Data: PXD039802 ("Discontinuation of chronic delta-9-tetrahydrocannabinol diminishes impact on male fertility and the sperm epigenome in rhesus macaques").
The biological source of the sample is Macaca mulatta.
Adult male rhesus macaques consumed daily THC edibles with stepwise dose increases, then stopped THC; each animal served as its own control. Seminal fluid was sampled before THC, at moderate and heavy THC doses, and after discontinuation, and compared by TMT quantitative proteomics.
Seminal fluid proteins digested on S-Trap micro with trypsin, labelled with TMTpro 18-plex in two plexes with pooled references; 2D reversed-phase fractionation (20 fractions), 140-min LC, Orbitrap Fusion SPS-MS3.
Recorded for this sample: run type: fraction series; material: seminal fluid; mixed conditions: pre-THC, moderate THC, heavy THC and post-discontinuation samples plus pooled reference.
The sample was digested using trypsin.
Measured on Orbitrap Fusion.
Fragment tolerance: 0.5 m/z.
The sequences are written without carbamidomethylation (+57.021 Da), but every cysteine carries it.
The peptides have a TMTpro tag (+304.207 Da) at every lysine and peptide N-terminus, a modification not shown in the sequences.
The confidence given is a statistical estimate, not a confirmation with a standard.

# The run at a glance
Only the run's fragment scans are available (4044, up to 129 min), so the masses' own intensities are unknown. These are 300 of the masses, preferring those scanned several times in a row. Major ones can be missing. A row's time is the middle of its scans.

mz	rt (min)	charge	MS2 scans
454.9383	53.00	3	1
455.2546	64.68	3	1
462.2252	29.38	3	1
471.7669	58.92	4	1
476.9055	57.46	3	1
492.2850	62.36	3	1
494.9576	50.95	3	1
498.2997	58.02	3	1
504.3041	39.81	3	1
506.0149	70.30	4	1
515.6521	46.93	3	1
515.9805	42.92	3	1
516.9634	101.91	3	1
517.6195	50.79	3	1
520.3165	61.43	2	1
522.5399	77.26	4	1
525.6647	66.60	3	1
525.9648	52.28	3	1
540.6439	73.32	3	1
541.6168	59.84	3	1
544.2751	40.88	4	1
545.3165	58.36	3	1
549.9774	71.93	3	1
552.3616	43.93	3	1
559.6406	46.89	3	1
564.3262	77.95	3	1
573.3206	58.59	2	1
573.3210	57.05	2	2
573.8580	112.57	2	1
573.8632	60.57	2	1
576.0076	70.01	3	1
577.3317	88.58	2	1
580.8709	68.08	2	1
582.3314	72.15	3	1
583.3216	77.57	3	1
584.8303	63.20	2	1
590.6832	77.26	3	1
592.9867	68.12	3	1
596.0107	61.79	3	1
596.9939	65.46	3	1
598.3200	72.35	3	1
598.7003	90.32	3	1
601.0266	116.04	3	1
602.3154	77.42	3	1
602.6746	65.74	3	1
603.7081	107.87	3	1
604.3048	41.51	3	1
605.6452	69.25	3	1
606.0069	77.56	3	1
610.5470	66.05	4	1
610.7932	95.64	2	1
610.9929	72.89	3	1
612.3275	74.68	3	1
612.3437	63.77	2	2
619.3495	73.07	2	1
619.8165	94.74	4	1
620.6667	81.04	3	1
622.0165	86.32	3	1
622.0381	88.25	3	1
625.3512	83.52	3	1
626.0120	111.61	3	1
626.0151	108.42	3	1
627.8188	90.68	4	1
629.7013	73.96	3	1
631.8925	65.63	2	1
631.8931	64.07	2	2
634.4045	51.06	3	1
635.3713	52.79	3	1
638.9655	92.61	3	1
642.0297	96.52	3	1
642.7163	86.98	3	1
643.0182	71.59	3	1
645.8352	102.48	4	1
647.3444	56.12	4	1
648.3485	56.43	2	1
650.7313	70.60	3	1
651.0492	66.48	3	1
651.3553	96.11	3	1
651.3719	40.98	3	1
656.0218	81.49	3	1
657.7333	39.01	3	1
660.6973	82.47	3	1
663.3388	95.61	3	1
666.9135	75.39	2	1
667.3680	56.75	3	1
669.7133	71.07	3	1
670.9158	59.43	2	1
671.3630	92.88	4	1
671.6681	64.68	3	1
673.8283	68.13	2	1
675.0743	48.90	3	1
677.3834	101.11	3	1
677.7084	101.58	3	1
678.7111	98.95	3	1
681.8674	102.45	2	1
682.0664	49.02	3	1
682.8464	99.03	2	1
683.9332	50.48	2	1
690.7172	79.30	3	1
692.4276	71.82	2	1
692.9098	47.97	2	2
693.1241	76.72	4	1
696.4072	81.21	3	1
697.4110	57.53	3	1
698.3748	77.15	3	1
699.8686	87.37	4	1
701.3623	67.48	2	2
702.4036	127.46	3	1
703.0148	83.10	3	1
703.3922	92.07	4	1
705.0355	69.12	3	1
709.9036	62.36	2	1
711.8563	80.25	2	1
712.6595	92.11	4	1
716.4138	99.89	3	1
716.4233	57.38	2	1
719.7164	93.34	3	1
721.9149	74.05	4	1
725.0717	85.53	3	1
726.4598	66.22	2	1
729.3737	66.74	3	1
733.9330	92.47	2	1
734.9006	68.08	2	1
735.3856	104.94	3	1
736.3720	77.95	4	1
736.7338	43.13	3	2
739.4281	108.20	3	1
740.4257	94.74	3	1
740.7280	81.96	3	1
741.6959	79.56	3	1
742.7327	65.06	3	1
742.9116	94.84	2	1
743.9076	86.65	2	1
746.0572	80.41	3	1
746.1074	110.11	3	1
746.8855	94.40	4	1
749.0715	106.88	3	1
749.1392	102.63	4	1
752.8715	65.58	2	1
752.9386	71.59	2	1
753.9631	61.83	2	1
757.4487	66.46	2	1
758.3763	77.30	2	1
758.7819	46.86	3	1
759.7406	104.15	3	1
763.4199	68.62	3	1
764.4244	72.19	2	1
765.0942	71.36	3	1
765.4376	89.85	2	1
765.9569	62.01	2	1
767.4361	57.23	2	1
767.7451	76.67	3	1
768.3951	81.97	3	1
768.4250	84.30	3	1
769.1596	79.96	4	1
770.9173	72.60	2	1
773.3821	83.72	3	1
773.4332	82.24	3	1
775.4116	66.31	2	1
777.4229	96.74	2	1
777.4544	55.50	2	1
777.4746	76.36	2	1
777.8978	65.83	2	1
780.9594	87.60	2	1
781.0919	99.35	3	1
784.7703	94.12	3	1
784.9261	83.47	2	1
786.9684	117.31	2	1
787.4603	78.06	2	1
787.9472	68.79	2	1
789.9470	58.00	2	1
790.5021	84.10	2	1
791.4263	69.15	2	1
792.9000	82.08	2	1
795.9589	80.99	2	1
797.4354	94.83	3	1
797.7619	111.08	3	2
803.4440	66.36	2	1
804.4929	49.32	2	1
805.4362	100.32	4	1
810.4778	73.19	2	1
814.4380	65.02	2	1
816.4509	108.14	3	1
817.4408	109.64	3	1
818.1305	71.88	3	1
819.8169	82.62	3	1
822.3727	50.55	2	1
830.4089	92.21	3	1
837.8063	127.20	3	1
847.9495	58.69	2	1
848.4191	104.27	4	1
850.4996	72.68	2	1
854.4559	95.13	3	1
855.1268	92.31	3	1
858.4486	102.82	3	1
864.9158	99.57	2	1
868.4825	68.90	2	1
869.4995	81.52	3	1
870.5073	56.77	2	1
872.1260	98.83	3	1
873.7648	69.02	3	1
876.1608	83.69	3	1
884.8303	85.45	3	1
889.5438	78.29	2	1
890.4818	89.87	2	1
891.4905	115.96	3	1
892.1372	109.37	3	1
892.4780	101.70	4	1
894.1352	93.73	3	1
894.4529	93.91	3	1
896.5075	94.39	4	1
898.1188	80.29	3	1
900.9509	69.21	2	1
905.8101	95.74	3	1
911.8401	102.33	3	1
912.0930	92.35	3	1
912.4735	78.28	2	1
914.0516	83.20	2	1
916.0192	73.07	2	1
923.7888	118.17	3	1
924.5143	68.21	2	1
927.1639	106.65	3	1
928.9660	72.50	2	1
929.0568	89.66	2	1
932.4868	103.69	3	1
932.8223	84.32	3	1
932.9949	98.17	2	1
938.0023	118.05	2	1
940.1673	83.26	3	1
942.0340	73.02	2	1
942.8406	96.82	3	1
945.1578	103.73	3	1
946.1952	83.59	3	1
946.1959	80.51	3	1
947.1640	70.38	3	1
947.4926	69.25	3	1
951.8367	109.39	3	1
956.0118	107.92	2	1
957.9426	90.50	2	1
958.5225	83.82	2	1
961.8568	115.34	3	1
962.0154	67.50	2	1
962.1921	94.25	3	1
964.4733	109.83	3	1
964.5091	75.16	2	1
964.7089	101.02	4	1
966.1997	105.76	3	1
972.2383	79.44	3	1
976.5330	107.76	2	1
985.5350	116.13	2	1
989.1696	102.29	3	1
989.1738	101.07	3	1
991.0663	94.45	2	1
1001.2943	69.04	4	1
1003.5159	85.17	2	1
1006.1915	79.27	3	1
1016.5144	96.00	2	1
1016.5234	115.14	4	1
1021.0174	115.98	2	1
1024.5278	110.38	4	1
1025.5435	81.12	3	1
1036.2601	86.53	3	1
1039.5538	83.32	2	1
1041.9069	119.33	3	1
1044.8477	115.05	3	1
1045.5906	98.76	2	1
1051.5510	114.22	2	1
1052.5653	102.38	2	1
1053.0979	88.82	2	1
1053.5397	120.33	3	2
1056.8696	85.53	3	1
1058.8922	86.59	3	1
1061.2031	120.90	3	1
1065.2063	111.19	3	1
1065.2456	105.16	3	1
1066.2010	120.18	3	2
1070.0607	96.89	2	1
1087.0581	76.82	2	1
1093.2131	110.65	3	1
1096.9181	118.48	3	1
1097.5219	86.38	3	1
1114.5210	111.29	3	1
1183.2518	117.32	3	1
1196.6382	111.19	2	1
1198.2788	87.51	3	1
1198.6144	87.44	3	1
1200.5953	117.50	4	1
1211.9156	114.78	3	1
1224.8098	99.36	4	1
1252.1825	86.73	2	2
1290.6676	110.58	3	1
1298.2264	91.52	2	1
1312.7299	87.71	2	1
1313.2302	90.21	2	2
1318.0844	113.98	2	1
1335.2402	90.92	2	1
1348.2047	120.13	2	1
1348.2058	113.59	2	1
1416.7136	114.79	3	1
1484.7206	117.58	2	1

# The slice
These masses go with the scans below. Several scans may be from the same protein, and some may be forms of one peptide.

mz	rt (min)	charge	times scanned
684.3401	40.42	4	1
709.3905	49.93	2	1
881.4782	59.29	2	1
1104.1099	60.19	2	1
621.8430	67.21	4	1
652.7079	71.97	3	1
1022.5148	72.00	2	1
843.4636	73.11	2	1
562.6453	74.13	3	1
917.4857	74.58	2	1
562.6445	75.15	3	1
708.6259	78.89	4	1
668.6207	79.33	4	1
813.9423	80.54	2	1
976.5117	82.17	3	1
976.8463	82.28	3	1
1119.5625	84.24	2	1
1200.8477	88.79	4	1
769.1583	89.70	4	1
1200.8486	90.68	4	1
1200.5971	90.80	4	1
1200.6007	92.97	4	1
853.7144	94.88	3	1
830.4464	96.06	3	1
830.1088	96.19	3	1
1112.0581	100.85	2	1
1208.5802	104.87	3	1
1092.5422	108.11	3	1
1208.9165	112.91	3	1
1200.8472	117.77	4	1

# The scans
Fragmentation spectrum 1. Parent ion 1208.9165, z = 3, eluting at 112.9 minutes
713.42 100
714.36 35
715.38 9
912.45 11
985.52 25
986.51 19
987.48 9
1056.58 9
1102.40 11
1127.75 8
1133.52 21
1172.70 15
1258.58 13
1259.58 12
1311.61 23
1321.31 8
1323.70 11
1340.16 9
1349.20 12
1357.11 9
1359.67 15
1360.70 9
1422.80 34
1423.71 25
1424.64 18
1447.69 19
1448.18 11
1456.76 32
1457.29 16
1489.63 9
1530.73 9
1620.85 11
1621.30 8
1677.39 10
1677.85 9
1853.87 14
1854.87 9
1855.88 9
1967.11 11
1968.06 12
Fragment annotation:
ion	m/z
y6	713.42
y9	986.51
y10	1172.70
y11	1259.58
y12	1360.70
y14	1530.73
y20^2	1102.40
y26^2	1357.11
b6	912.45
b8	1056.58
b11	1323.70
b12	1422.80
b16	1853.87
b17	1967.11
b20^2	1133.52
b26^2	1456.76
b29^2	1620.85
b30^2	1677.39
b26-H2O^2	1447.69
b23-H2O^2 or b23-NH3^2	1311.61
y6 M+1	714.36
y9 M+1	987.48
b12 M+1	1423.71
b16 M+1	1854.87
b17 M+1	1968.06
Peptide call: STCSGDSGGPLVCDGVLQGITSWGSQ(deam)PCALPR, 0.65; else STCSGDSGGPLVCDGVLQ(deam)GITSWGSQPCALPR, 0.10; else STCSGDSGGPLVCDGVLQGITSWGSQPCALPR isolated at M+1, 0.05

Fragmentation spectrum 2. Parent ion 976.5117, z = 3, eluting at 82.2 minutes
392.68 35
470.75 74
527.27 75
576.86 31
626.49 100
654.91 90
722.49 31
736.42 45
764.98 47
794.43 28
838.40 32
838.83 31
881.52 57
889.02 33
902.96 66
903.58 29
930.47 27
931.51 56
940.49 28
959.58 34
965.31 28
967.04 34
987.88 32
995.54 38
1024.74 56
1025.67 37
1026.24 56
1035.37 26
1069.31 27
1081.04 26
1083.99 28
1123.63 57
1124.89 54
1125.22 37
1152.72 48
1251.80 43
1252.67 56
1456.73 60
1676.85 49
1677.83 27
Fragment annotation:
ion	m/z
y4	794.43
y5	881.52
y6	995.54
y8	1123.63
y9	1252.67
y11	1456.73
y13	1676.85
b4^2	392.68
b6	940.49
b6^2	470.75
b7^2	527.27
b8	1152.72
b8^2	576.86
b9	1251.80
b9^2	626.49
b10^2	654.91
b11^2	736.42
b12^2	764.98
b13^2	838.40
b14^2	902.96
b15^2	931.51
b16^2	967.04
b19^2	1124.89
y17-H2O^2	1035.37
y13 M+1	1677.83
Peptide call: NLDHGVLVVGYGFEGANSDNNK, 0.99

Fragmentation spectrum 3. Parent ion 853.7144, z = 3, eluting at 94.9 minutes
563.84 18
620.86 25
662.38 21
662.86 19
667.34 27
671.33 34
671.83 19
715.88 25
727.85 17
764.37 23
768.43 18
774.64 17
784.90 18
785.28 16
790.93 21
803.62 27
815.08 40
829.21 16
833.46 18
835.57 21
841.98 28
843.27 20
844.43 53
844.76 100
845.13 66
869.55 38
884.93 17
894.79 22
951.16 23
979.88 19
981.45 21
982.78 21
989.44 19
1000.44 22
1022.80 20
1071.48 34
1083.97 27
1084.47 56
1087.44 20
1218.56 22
Fragment annotation:
ion	m/z
y5	667.34
y6	768.43
y9	1071.48
y10	1218.56
y13^2	790.93
b7^2	563.84
b8^2	620.86
b9^2	671.33
b9-H2O^2	662.38
Peptide call: HSFTMAM(ox)NTFGDMTSEEFR, 0.60; else HSFTM(ox)AMNTFGDMTSEEFR, 0.30

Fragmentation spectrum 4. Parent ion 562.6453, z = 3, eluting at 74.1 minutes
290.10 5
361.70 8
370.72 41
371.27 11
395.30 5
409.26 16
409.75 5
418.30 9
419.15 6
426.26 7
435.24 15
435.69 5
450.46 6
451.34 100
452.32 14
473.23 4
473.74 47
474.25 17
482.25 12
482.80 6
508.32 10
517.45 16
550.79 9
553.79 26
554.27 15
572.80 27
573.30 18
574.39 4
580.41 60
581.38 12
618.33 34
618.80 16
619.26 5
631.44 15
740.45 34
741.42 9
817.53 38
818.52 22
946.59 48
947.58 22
Fragment annotation:
ion	m/z
y1	451.34
y2	580.41
y3	740.45
y3^2	370.72
y4^2	435.24
b1	418.30
b2	517.45
b4	631.44
b5	817.53
b5^2	409.26
b6	946.59
b6^2	473.74
b7^2	553.79
b8^2	618.33
y4-H2O^2	426.26
y1 M+1	452.32
y2 M+1	581.38
y3 M+1	741.42
b5 M+1	818.52
b6 M+1	947.58
Peptide call: IVGGWECEK, 0.99

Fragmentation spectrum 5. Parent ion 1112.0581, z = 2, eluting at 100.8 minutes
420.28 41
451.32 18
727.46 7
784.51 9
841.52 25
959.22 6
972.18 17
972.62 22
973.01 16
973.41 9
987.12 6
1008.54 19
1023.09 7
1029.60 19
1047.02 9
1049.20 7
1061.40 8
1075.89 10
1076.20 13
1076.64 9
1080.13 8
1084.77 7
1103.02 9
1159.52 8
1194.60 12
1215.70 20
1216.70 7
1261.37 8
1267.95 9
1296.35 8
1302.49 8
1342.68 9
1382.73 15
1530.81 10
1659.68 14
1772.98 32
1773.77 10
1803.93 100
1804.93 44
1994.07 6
Fragment annotation:
ion	m/z
y1	451.32
y3	727.46
y4	784.51
y5	841.52
y6	972.62
y7	1029.60
y8	1215.70
y11	1530.81
y13	1803.93
b1	420.28
b6	1008.54
b7	1194.60
b9	1382.73
b12	1659.68
b13	1772.98
precursor-H2O^2	1103.02
y8 M+1	1216.70
y13 M+1	1804.93
Peptide call: N(deam)SWGEEWGMGGYIK, 0.98

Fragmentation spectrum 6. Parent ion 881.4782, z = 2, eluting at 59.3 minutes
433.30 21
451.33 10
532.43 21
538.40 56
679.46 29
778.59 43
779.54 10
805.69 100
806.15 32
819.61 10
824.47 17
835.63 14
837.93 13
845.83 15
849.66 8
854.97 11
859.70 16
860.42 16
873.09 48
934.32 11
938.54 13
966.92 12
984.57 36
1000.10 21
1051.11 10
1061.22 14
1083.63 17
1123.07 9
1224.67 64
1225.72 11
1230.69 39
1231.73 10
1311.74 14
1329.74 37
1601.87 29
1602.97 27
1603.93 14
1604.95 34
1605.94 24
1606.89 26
Fragment annotation:
ion	m/z
y1	451.33
y2	538.40
y5	824.47
y6	984.57
y7	1083.63
y8	1230.69
y9	1329.74
b1	433.30
b2	532.43
b3	679.46
b4	778.59
b5	938.54
b8	1224.67
b9	1311.74
b4 M+1	779.54
b8 M+1	1225.72
y8 M+1	1231.73
Peptide call: QVFVCGNDSK, 0.99

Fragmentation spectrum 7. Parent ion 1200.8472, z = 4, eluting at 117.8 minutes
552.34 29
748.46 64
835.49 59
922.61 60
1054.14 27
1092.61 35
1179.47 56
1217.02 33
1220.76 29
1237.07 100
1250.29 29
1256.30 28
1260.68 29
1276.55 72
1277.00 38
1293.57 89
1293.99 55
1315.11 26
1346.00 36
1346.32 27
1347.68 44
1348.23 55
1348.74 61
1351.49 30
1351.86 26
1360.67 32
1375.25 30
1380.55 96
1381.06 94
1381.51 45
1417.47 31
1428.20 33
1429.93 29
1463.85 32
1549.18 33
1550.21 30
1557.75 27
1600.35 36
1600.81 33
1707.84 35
Fragment annotation:
ion	m/z
y2	552.34
y4	748.46
y5	835.49
y6	922.61
y8	1092.61
y9	1220.76
y19^2	1217.02
y28^2	1707.84
b22^2	1360.67
b30^3	1237.07
b31^3	1256.30
b32^3	1293.57
y21-H2O^2	1315.11
b22-H2O^2 or b34^3	1351.49
b12 or y26^2	1600.81
Peptide call: DNTYSLSSTLTLSSTDYQSHN(deam)VYACEVTHQGLSSPVTK, 0.30; else DN(deam)TYSLSSTLTLSSTDYQSHNVYACEVTHQGLSSPVTK, 0.20; else DNTYSLSSTLTLSSTDYQSHNVYACEVTHQGLSSPVTK isolated at M+1, 0.15; else DNTYSLSSTLTLSSTDYQ(deam)SHNVYACEVTHQGLSSPVTK, 0.15

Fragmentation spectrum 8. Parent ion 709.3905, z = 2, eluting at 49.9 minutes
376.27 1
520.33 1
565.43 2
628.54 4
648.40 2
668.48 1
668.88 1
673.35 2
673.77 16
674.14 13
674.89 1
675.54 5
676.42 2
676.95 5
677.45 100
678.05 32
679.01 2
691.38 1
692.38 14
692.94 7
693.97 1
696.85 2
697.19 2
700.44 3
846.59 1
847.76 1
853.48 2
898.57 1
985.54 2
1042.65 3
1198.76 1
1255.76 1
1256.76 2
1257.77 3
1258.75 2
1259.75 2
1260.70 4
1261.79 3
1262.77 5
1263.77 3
Fragment annotation:
ion	m/z
y3	565.43
y6	985.54
y7	1042.65
b5	853.48
precursor-H2O^2	700.44
Peptide call: AGSWM(ox)GGK, 0.55

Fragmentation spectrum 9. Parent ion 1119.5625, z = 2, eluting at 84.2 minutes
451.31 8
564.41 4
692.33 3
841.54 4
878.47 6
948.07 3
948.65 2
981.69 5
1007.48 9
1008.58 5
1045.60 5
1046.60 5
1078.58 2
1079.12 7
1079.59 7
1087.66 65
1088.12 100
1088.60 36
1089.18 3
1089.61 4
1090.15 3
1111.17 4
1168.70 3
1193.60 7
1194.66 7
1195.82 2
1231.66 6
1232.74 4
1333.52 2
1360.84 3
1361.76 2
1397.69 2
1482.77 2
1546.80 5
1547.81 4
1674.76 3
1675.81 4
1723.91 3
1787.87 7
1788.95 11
Relative to scan 5, this peptide measures about 15.01 Da heavier. Shared peaks include scan 5's y1 and y5. Shifted by that mass: scan 5's b9 to 1397.69, b12 to 1674.76, b13 to 1787.87.
Fragment annotation:
ion	m/z
y1	451.31
y2	564.41
y5	841.54
y7	1045.60
y8	1231.66
y9	1360.84
y11	1546.80
b3	692.33
b5	878.47
b6	1007.48
b7	1193.60
b9	1397.69
b12	1674.76
b13	1787.87
b6 M+1	1008.58
y9 M+1	1361.76
y11 M+1	1547.81
b12 M+1	1675.81
Peptide call: NSWGEEWGM(ox)GGYIK, 0.99

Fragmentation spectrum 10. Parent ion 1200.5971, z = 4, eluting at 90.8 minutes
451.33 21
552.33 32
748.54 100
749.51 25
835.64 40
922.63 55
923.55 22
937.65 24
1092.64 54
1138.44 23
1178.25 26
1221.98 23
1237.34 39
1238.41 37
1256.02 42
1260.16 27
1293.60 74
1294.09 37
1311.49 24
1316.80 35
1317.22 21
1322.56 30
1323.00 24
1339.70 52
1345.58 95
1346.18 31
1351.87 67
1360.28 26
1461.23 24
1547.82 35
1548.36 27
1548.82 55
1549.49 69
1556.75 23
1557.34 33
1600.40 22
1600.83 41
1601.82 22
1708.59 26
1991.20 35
Fragment annotation:
ion	m/z
y1	451.33
y2	552.33
y4	748.54
y5	835.64
y6	922.63
y8	1092.64
y25^2	1556.75
y26^2	1600.40
b16	1991.20
b22^2	1360.28
b31^3	1256.02
b32^3	1293.60
b33^3	1322.56
y4 M+1	749.51
y6 M+1	923.55
Peptide call: DNTYSLSSTLTLSSTDYQSHNVYACEVTHQGLSSPVTK, 0.90

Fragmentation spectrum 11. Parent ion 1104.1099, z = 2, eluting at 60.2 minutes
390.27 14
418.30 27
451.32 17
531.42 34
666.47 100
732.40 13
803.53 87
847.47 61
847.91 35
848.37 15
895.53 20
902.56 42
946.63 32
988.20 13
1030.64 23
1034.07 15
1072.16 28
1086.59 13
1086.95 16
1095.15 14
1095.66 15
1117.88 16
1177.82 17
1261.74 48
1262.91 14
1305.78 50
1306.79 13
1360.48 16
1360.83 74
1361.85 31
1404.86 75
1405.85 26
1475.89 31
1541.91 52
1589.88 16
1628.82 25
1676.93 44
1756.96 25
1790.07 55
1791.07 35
Fragment annotation:
ion	m/z
y1	451.32
y3	666.47
y4	803.53
y5	902.56
y6	1030.64
y8	1261.74
y9	1360.83
y10	1475.89
y11	1589.88
y12	1676.93
y13	1790.07
y13^2	895.53
b1	418.30
b2	531.42
b4	732.40
b5	847.47
b6	946.63
b8	1177.82
b9	1305.78
b10	1404.86
b11	1541.91
b12	1628.82
b13	1756.96
a1	390.27
precursor-H2O^2	1095.15
y8 M+1	1262.91
b9 M+1	1306.79
y9 M+1	1361.85
b10 M+1	1405.85
y13 M+1	1791.07
Peptide call: IISNDVCAQVHSQK, 0.99

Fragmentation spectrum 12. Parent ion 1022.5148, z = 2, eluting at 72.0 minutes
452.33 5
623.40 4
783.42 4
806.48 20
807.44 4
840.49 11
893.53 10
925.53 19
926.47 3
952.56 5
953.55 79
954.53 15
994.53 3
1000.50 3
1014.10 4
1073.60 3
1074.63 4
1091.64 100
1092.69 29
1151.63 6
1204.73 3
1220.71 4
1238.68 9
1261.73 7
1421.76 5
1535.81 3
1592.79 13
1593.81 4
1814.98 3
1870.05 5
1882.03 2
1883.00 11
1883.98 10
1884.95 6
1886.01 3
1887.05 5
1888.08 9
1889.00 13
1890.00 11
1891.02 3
Fragment annotation:
ion	m/z
y7	806.48
y8	893.53
y9	994.53
y10	1091.64
y11	1204.73
y12	1261.73
y13	1421.76
y14	1535.81
y15	1592.79
b1	452.33
b3	623.40
b4	783.42
b5	840.49
b6	953.55
b8	1151.63
b9	1238.68
b15	1870.05
y10-H2O	1073.60
y10-NH3	1074.63
b9-H2O	1220.71
a6	925.53
y7 M+1	807.44
b6 M+1	954.53
y10 M+1	1092.69
y15 M+1	1593.81
Peptide call: FGNCGIPTSPGSQYVR, 0.99

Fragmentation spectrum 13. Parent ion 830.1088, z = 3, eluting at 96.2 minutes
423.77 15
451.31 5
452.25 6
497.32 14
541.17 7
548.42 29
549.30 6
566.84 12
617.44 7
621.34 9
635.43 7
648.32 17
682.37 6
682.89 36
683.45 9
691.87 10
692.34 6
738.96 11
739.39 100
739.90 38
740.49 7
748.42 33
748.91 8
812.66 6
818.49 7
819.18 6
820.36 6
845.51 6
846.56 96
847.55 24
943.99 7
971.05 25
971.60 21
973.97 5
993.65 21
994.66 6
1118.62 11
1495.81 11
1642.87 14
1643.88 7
Fragment annotation:
ion	m/z
y1	451.31
y2	548.42
y3	635.43
y5	846.56
y5^2	423.77
y6	993.65
y6^2	497.32
b3	621.34
b8^2	566.84
b9^2	648.32
b10^2	691.87
b11	1495.81
b11^2	748.42
b12	1642.87
b15^2	971.05
y3-H2O	617.44
b10-H2O^2	682.89
b11-H2O^2	739.39
y2 M+1	549.30
y5 M+1	847.55
y6 M+1	994.66
b12 M+1	1643.88
Peptide call: CGVPDVAEYSLFPNSPK, 0.90

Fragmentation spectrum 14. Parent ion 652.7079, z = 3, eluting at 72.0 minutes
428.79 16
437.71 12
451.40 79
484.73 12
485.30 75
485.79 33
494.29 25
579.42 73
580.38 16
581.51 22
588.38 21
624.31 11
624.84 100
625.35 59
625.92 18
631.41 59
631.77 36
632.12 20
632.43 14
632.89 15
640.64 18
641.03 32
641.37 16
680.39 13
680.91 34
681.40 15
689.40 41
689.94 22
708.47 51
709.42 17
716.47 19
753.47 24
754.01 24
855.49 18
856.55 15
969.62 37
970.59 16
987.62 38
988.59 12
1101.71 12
Fragment annotation:
ion	m/z
y1	451.40
y2	579.42
y3	708.47
y4	855.49
y5	969.62
b3	588.38
b4	716.47
b6^2	437.71
b7	987.62
b7^2	494.29
b8	1101.71
b9^2	624.84
b10^2	689.40
b11^2	753.47
b10-H2O^2	680.39
b7-H2O^2 or y5^2	485.30
y2 M+1	580.38
y3 M+1	709.42
y5 M+1	970.59
b7 M+1	988.59
Peptide call: SPVQGTINFEQK, 0.99

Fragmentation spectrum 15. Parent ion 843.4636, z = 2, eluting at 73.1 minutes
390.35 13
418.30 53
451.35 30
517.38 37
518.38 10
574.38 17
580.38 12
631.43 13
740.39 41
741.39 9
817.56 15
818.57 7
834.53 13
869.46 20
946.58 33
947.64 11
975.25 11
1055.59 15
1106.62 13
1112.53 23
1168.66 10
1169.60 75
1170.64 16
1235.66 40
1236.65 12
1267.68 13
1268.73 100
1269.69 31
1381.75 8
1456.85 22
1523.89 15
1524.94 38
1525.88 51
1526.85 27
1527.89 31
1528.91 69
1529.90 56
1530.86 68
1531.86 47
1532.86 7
Same neutral mass as scan 4, in a different charge state. Shared peaks include scan 4's b1, b2, b4, b5, b6, y1, y2 and y3.
Fragment annotation:
ion	m/z
y1	451.35
y2	580.38
y3	740.39
y4	869.46
y5	1055.59
y6	1112.53
y7	1169.60
y8	1268.73
b1	418.30
b2	517.38
b3	574.38
b4	631.43
b5	817.56
b6	946.58
b7	1106.62
b8	1235.66
a1	390.35
precursor-H2O^2	834.53
b2 M+1	518.38
y3 M+1	741.39
b5 M+1	818.57
b6 M+1	947.64
y7 M+1	1170.64
b8 M+1	1236.65
y8 M+1	1269.69
Peptide call: IVGGWECEK, 0.99

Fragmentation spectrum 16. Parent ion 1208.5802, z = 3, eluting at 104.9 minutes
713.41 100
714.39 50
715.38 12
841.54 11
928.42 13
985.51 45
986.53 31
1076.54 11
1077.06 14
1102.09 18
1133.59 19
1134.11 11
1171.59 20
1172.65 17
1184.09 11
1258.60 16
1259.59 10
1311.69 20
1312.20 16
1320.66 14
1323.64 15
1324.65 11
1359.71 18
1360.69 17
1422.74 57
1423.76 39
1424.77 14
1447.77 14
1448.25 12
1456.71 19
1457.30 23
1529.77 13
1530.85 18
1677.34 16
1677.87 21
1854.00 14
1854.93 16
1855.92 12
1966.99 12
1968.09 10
Fragment annotation:
ion	m/z
y6	713.41
y7	841.54
y8	928.42
y9	985.51
y10	1171.59
y11	1258.60
y12	1359.71
y14	1529.77
b11	1323.64
b12	1422.74
b16	1854.00
b17	1966.99
b19^2	1076.54
y6 M+1	714.39
y9 M+1	986.53
y10 M+1	1172.65
y11 M+1	1259.59
b11 M+1	1324.65
y12 M+1	1360.69
b12 M+1	1423.76
b16 M+1	1854.93
b17 M+1	1968.09
Peptide call: STCSGDSGGPLVCDGVLQGITSWGSQPCALPR, 0.90

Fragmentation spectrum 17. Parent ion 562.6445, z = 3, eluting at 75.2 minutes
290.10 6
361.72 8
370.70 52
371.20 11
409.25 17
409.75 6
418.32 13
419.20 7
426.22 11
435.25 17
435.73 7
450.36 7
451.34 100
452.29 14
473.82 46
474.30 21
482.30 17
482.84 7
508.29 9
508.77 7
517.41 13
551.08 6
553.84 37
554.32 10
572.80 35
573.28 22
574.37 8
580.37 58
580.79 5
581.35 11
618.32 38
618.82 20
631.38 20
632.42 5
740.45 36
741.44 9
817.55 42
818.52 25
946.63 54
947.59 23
The same neutral mass as scan 15, in a different charge state, but 2 min later. Recurring here: that scan's b1, b2, b4, b5, b6, y1, y2 and y3.
Fragment annotation:
ion	m/z
y1	451.34
y2	580.37
y3	740.45
y3^2	370.70
y4^2	435.25
b1	418.32
b2	517.41
b4	631.38
b5	817.55
b5^2	409.25
b6	946.63
b6^2	473.82
b7^2	553.84
b8^2	618.32
y4-H2O^2	426.22
y1 M+1	452.29
b4 M+1	632.42
y3 M+1	741.44
b5 M+1	818.52
b6 M+1	947.59
Peptide call: IVGGWECEK, 0.99

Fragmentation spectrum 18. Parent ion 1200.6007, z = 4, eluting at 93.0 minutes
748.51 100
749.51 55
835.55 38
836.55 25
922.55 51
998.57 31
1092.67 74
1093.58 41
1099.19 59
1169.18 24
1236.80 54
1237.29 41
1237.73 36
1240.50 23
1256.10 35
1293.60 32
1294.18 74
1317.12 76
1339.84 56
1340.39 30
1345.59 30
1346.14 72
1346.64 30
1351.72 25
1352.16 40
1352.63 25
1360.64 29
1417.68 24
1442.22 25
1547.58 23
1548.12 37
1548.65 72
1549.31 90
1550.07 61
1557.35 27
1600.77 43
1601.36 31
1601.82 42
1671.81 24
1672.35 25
The same precursor as scan 10, but 2 min later. Shared peaks include that scan's b22^2, b32^3, y4, y5, y6 and y8.
Fragment annotation:
ion	m/z
y4	748.51
y5	835.55
y6	922.55
y8	1092.67
b6	998.57
b22^2	1360.64
b30^3	1236.80
b32^3	1293.60
y4 M+1	749.51
y5 M+1	836.55
y8 M+1	1093.58
Peptide call: DNTYSLSSTLTLSSTDYQSHNVYACEVTHQGLSSPVTK, 0.60

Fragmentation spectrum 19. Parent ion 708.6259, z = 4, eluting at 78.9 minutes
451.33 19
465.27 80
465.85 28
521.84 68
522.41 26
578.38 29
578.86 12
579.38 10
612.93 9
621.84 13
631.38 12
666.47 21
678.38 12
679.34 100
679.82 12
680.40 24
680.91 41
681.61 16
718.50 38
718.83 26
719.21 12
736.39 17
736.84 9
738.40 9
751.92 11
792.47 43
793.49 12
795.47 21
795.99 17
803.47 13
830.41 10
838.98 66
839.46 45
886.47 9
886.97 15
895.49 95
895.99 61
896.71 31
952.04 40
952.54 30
Against scan 11, this peptide measures about 624.27 Da heavier. Shared peaks include scan 11's y1, y3, y4 and y13^2.
Fragment annotation:
ion	m/z
y1	451.33
y2	579.38
y3	666.47
y4	803.47
y8^2	631.38
y9^2	680.91
y10^2	738.40
y11^2	795.47
y12^2	838.98
y13^2	895.49
y14^2	952.04
y16^3	718.50
b1	465.27
b3	679.34
b4	792.47
b6^2	521.84
b7^2	578.38
b8^2	621.84
b10^2	736.39
b4 M+1	793.49
Peptide call: CVDLHIISNDVCAQVHSQK, 0.99

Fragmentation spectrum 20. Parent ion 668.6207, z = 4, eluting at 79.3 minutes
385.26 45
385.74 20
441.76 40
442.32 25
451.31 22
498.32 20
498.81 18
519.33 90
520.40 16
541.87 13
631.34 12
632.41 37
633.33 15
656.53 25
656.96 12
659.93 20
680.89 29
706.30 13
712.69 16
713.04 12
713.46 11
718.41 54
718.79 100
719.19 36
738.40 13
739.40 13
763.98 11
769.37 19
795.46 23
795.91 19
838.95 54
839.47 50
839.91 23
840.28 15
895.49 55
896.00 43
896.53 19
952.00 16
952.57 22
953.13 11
Compared with scan 19, the neutral mass is about 160.02 Da lighter. Recurring here: that scan's y1, y8^2, y10^2, y11^2, y12^2, y13^2, y14^2 and y16^3. Shifted by that mass, divided by the ion's charge: scan 19's b3 to 519.33 (b2 here), b4 to 632.41 (b3 here), b6^2 to 441.76 (b5^2 here), b7^2 to 498.32 (b6^2 here), b8^2 to 541.87 (b7^2 here).
Fragment annotation:
ion	m/z
y1	451.31
y8^2	631.34
y10^2	738.40
y11^2	795.46
y12^2	838.95
y13^2	895.49
y14^2	952.00
y16^3	718.79
b2	519.33
b3	632.41
b4	769.37
b4^2	385.26
b5^2	441.76
b6^2	498.32
b7^2	541.87
b9^2	656.53
b10^2	706.30
y9^2 or y15^3	680.89
b2 M+1	520.40
b3 M+1	633.33
Peptide call: VDLHIISNDVCAQVHSQK, 0.99

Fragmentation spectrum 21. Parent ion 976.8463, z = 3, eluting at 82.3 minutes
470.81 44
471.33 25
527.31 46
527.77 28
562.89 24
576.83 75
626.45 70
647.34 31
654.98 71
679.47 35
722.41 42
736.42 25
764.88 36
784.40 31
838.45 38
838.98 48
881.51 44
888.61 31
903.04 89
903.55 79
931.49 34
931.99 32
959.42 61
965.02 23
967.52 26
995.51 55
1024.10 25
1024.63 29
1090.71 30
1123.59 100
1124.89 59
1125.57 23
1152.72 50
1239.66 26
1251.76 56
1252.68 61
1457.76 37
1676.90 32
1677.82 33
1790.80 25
Fragment annotation:
ion	m/z
y3	679.47
y5	881.51
y6	995.51
y8	1123.59
y9	1252.68
y13	1676.90
y14^2	888.61
b3	647.34
b4	784.40
b6^2	470.81
b7^2	527.31
b8	1152.72
b8^2	576.83
b9	1251.76
b9^2	626.45
b10^2	654.98
b11^2	736.42
b12^2	764.88
b13^2	838.45
b14^2	903.04
b15^2	931.49
b17^2	1024.10
b19^2	1124.89
y13 M+1	1677.82
Peptide call: NLDHGVLVVGYGFEGANSDNNK isolated at M+1, 0.80

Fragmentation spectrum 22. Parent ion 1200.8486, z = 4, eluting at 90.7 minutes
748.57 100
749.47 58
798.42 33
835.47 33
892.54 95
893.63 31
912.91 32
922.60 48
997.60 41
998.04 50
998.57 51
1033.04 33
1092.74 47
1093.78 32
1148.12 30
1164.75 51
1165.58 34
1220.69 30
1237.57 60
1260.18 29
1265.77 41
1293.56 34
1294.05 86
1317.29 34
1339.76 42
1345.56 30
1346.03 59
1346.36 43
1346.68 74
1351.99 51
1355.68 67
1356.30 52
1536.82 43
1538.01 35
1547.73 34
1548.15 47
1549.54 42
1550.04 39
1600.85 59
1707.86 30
Fragment annotation:
ion	m/z
y4	748.57
y5	835.47
y6	922.60
y8	1092.74
y9	1220.69
b4	798.42
b6	998.57
b12	1600.85
b32^3	1293.56
b34-H2O^3	1345.56
y4 M+1	749.47
y8 M+1	1093.78
Peptide call: DNTYSLSSTLTLSSTDYQSHNVYACEVTHQGLSSPVTK isolated at M+1, 0.25; else DNTYSLSSTLTLSSTDYQSHN(deam)VYACEVTHQGLSSPVTK, 0.25

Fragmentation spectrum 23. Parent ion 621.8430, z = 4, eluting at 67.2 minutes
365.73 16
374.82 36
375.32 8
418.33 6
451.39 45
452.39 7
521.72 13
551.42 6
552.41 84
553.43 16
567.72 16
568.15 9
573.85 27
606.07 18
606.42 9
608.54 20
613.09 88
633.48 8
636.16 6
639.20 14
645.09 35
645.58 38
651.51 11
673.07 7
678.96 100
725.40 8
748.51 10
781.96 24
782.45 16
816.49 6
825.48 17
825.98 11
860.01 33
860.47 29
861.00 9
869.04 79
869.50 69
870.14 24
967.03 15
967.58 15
Against scan 10, this peptide measures about 2315.02 Da lighter. The peaks in common include that scan's y1, y2 and y4.
Fragment annotation:
ion	m/z
y1	451.39
y2	552.41
y3	651.51
y4	748.51
y4^2	374.82
y5^2	418.33
b10^2	725.40
b11^2	781.96
b12^2	825.48
b13^2	869.04
b15^2	967.03
b12-H2O^2	816.49
b13-H2O^2	860.01
y1 M+1	452.39
y2 M+1	553.43
Peptide call: VYACEVTHQGLSSPVTK, 0.99

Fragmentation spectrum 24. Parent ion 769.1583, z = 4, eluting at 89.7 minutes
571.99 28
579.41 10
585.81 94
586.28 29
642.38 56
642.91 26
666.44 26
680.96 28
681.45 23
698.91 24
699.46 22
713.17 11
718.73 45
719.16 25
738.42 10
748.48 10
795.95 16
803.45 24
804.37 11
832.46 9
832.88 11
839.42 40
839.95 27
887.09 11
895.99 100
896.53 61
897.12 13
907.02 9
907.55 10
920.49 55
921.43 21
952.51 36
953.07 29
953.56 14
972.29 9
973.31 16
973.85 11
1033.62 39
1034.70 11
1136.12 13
Against scan 19, this peptide measures about 242.13 Da heavier. Recurring here: that scan's y3, y4, y10^2, y11^2, y12^2, y13^2, y14^2 and y16^3.
Fragment annotation:
ion	m/z
y2	579.41
y3	666.44
y4	803.45
y10^2	738.42
y11^2	795.95
y12^2	839.42
y13^2	895.99
y14^2	952.51
y16^3	718.73
b5	920.49
b6	1033.62
b7^2	585.81
b8^2	642.38
b9^2	698.91
b13^2	907.02
b17^2	1136.12
y4 M+1	804.37
b5 M+1	921.43
b6 M+1	1034.70
Peptide call: LQCVDLHIISN(deam)DVCAQVHSQK, 0.90; else LQCVDLHIISNDVCAQ(deam)VHSQK, 0.05

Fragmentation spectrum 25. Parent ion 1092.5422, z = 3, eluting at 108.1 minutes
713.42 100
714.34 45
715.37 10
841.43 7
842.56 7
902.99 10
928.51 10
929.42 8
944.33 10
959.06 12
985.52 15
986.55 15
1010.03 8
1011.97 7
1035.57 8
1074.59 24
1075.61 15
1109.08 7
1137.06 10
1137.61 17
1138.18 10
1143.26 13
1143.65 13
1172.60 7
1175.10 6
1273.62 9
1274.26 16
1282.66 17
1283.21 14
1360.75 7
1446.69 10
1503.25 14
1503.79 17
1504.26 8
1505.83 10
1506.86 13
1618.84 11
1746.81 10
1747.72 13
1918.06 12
Relative to scan 16, this peptide measures about 348.11 Da lighter. Recurring here: that scan's y6, y7, y8 and y9. Moved by the same mass: scan 16's b12 to 1074.59 (b9 here), b16 to 1505.83 (b13 here), b17 to 1618.84 (b14 here).
Fragment annotation:
ion	m/z
y6	713.42
y7	841.43
y8	928.51
y9	985.52
b9	1074.59
b13	1505.83
b14	1618.84
b15	1746.81
b17^2	959.06
b20-H2O^2	1137.06
y6 M+1	714.34
b9 M+1	1075.61
b15 M+1	1747.72
Peptide call: SGDSGGPLVCDGVLQGITSWGSQPCALPR, 0.90

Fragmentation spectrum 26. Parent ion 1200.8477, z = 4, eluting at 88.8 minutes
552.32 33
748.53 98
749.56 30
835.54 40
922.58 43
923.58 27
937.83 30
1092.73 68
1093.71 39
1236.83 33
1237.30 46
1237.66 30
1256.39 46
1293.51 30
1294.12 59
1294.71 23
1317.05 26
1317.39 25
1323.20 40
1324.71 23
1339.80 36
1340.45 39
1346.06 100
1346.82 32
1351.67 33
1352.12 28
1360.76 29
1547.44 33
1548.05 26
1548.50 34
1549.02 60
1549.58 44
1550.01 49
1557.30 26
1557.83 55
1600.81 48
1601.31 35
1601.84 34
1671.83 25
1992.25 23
Fragment annotation:
ion	m/z
y2	552.32
y4	748.53
y5	835.54
y6	922.58
y8	1092.73
y22^3	937.83
y25^2	1557.30
b22^2	1360.76
b27^2	1671.83
b30^3	1237.30
b33-H2O^3 or b33-NH3^3	1317.05
b34^3 or b22-H2O^2	1351.67
y12 or b25^2	1557.83
b12 or y26^2	1600.81
y4 M+1	749.56
y6 M+1	923.58
y8 M+1	1093.71
Peptide call: DNTYSLSSTLTLSSTDYQSHN(deam)VYACEVTHQGLSSPVTK, 0.25; else DN(deam)TYSLSSTLTLSSTDYQSHNVYACEVTHQGLSSPVTK, 0.20; else DNTYSLSSTLTLSSTDYQSHNVYACEVTHQGLSSPVTK isolated at M+1, 0.15; else DNTYSLSSTLTLSSTDYQ(deam)SHNVYACEVTHQGLSSPVTK, 0.15

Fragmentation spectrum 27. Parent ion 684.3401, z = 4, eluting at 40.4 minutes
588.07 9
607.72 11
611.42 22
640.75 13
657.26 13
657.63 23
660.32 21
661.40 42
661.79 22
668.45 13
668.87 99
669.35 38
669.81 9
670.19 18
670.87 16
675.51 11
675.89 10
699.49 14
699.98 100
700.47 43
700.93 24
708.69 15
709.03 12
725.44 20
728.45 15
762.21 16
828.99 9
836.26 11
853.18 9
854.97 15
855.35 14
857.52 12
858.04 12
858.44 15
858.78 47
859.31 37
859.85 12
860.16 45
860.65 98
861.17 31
Fragment annotation:
ion	m/z
y2	611.42
y3	725.44
y8^2	668.87
b7^2	699.98
b8^2	728.45
Peptide call: VKAECSDGPCCHNCK, 0.90

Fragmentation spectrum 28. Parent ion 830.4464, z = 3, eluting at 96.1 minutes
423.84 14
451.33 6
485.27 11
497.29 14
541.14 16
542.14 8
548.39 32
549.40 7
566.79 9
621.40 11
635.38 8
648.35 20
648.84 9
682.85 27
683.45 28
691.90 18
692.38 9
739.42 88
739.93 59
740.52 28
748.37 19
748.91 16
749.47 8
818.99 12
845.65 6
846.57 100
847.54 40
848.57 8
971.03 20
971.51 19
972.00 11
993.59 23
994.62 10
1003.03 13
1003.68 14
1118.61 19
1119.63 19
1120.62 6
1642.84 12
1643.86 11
Fragment annotation:
ion	m/z
y1	451.33
y2	548.39
y3	635.38
y5	846.57
y5^2	423.84
y6	993.59
y6^2	497.29
b3	621.40
b8^2	566.79
b9^2	648.35
b10^2	691.90
b11^2	748.37
b12	1642.84
b15^2	971.03
b10-H2O^2	682.85
b11-H2O^2	739.42
b7 or y16-H2O^2	1003.68
y2 M+1	549.40
y5 M+1	847.54
y6 M+1	994.62
b12 M+1	1643.86
Peptide call: CGVPDVAEYSLFPNSPK isolated at M+1, 0.99

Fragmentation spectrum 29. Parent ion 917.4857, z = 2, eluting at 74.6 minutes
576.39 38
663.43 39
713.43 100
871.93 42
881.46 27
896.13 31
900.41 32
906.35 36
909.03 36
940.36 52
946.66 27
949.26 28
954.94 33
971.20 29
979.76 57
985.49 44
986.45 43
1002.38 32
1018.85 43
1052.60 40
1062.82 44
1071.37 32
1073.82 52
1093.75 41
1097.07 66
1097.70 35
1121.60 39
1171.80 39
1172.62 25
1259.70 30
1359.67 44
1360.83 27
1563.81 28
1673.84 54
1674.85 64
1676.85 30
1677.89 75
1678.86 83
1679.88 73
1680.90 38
Compared with scan 16, the neutral mass is about 1789.76 Da lighter. Recurring here: that scan's y6, y9 and y12.
Fragment annotation:
ion	m/z
y6	713.43
y9	985.49
y12	1359.67
b3	576.39
b4	663.43
b8	1121.60
y12 M+1	1360.83
Peptide call: GITSWGSQPCALPR, 0.80

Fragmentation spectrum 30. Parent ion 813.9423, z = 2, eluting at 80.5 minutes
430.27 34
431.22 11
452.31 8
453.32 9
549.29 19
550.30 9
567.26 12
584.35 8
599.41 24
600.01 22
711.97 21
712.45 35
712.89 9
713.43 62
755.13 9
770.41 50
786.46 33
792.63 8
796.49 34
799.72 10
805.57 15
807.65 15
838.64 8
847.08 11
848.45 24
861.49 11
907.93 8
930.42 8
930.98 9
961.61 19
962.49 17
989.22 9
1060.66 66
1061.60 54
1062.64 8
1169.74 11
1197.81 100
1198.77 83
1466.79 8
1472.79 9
Fragment annotation:
ion	m/z
y3	430.27
y4	567.26
b6	848.45
b7	961.61
b8	1060.66
b9	1197.81
b9^2	599.41
b11^2	711.97
y4-H2O	549.29
y7-NH3	861.49
a9	1169.74
y3 M+1	431.22
b8 M+1	1061.60
b9 M+1	1198.77
Peptide call: AVCGGVLVHPQW, 0.75

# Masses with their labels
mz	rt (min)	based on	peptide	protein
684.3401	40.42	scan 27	VKAECSDGPCCHNCK	Uncharacterized protein (A0A1D5R6E7)
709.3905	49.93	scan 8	AGSWM(ox)GGK (uncertain)	KLK3, if the peptide is right
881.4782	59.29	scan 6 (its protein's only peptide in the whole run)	QVFVCGNDSK	STEAP4 (rests on one peptide)
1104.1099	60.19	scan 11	IISNDVCAQVHSQK	KLK3
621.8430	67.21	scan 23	VYACEVTHQGLSSPVTK	IGKC
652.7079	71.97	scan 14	SPVQGTINFEQK	SOD1
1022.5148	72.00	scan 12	FGNCGIPTSPGSQYVR	Uncharacterized protein (A0A1D5R6E7)
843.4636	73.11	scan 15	IVGGWECEK	KLK3
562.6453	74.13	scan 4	IVGGWECEK	KLK3
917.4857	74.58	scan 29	GITSWGSQPCALPR (uncertain)	KLK3, if the peptide is right
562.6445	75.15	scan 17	IVGGWECEK	KLK3
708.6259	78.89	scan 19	CVDLHIISNDVCAQVHSQK	KLK3
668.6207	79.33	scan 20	VDLHIISNDVCAQVHSQK	KLK3
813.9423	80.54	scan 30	AVCGGVLVHPQW (uncertain)	KLK3, if the peptide is right
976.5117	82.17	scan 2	NLDHGVLVVGYGFEGANSDNNK	a variant or close relative of CTSL
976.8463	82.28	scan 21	NLDHGVLVVGYGFEGANSDNNK isolated at M+1 (uncertain)	a variant or close relative of CTSL, if the peptide is right
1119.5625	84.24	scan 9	NSWGEEWGM(ox)GGYIK	CTSL
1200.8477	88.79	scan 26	DNTYSLSSTLTLSSTDYQSHN(deam)VYACEVTHQGLSSPVTK (only a guess)	IGKC, if the peptide is right
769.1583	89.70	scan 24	LQCVDLHIISN(deam)DVCAQVHSQK (site uncertain)	KLK3
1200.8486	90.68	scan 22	DNTYSLSSTLTLSSTDYQSHNVYACEVTHQGLSSPVTK isolated at M+1 (only a guess)	IGKC, if the peptide is right
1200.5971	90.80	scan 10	DNTYSLSSTLTLSSTDYQSHNVYACEVTHQGLSSPVTK	IGKC
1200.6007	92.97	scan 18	DNTYSLSSTLTLSSTDYQSHNVYACEVTHQGLSSPVTK (uncertain)	IGKC, if the peptide is right
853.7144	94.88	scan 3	HSFTMAM(ox)NTFGDMTSEEFR (site uncertain)	CTSL
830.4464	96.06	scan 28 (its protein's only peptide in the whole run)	CGVPDVAEYSLFPNSPK isolated at M+1	Peptidase metallopeptidase domain-containing protein (A0A8J8XUI8) (rests on one peptide)
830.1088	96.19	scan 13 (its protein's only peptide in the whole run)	CGVPDVAEYSLFPNSPK	Peptidase metallopeptidase domain-containing protein (A0A8J8XUI8) (rests on one peptide)
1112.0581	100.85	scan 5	N(deam)SWGEEWGMGGYIK	CTSL
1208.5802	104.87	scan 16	STCSGDSGGPLVCDGVLQGITSWGSQPCALPR	KLK3
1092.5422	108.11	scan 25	SGDSGGPLVCDGVLQGITSWGSQPCALPR	KLK3
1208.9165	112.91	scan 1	STCSGDSGGPLVCDGVLQGITSWGSQ(deam)PCALPR (uncertain)	KLK3, if the peptide is right
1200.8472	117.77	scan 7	DNTYSLSSTLTLSSTDYQSHN(deam)VYACEVTHQGLSSPVTK (only a guess)	IGKC, if the peptide is right

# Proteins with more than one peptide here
- Scans 2, 3, 5 and 9: 3 peptides of Cathepsin L (CTSL, F6VSF4) or of its close relatives. Scan 21 may belong here too.
- Scans 4, 11, 15, 16, 17, 19, 20, 24 and 25: 7 peptides of Prostate-specific antigen (KLK3, P33619). These scans cover residues 25-33, 171-191 and 207-238 of its 261 residues. Scans 1, 8, 29 and 30 may belong here too.
- Scans 10 and 23: 2 peptides of IGKC*02 (IGKC, A0AA48P8U3). These scans cover residues 62-99 of its 106 residues. Scans 7, 18, 22 and 26 may belong here too.
- Scans 12 and 27: 2 peptides of Uncharacterized protein (LOC709999, A0A1D5R6E7). These scans cover residues 478-492 and 576-591 of its 831 residues.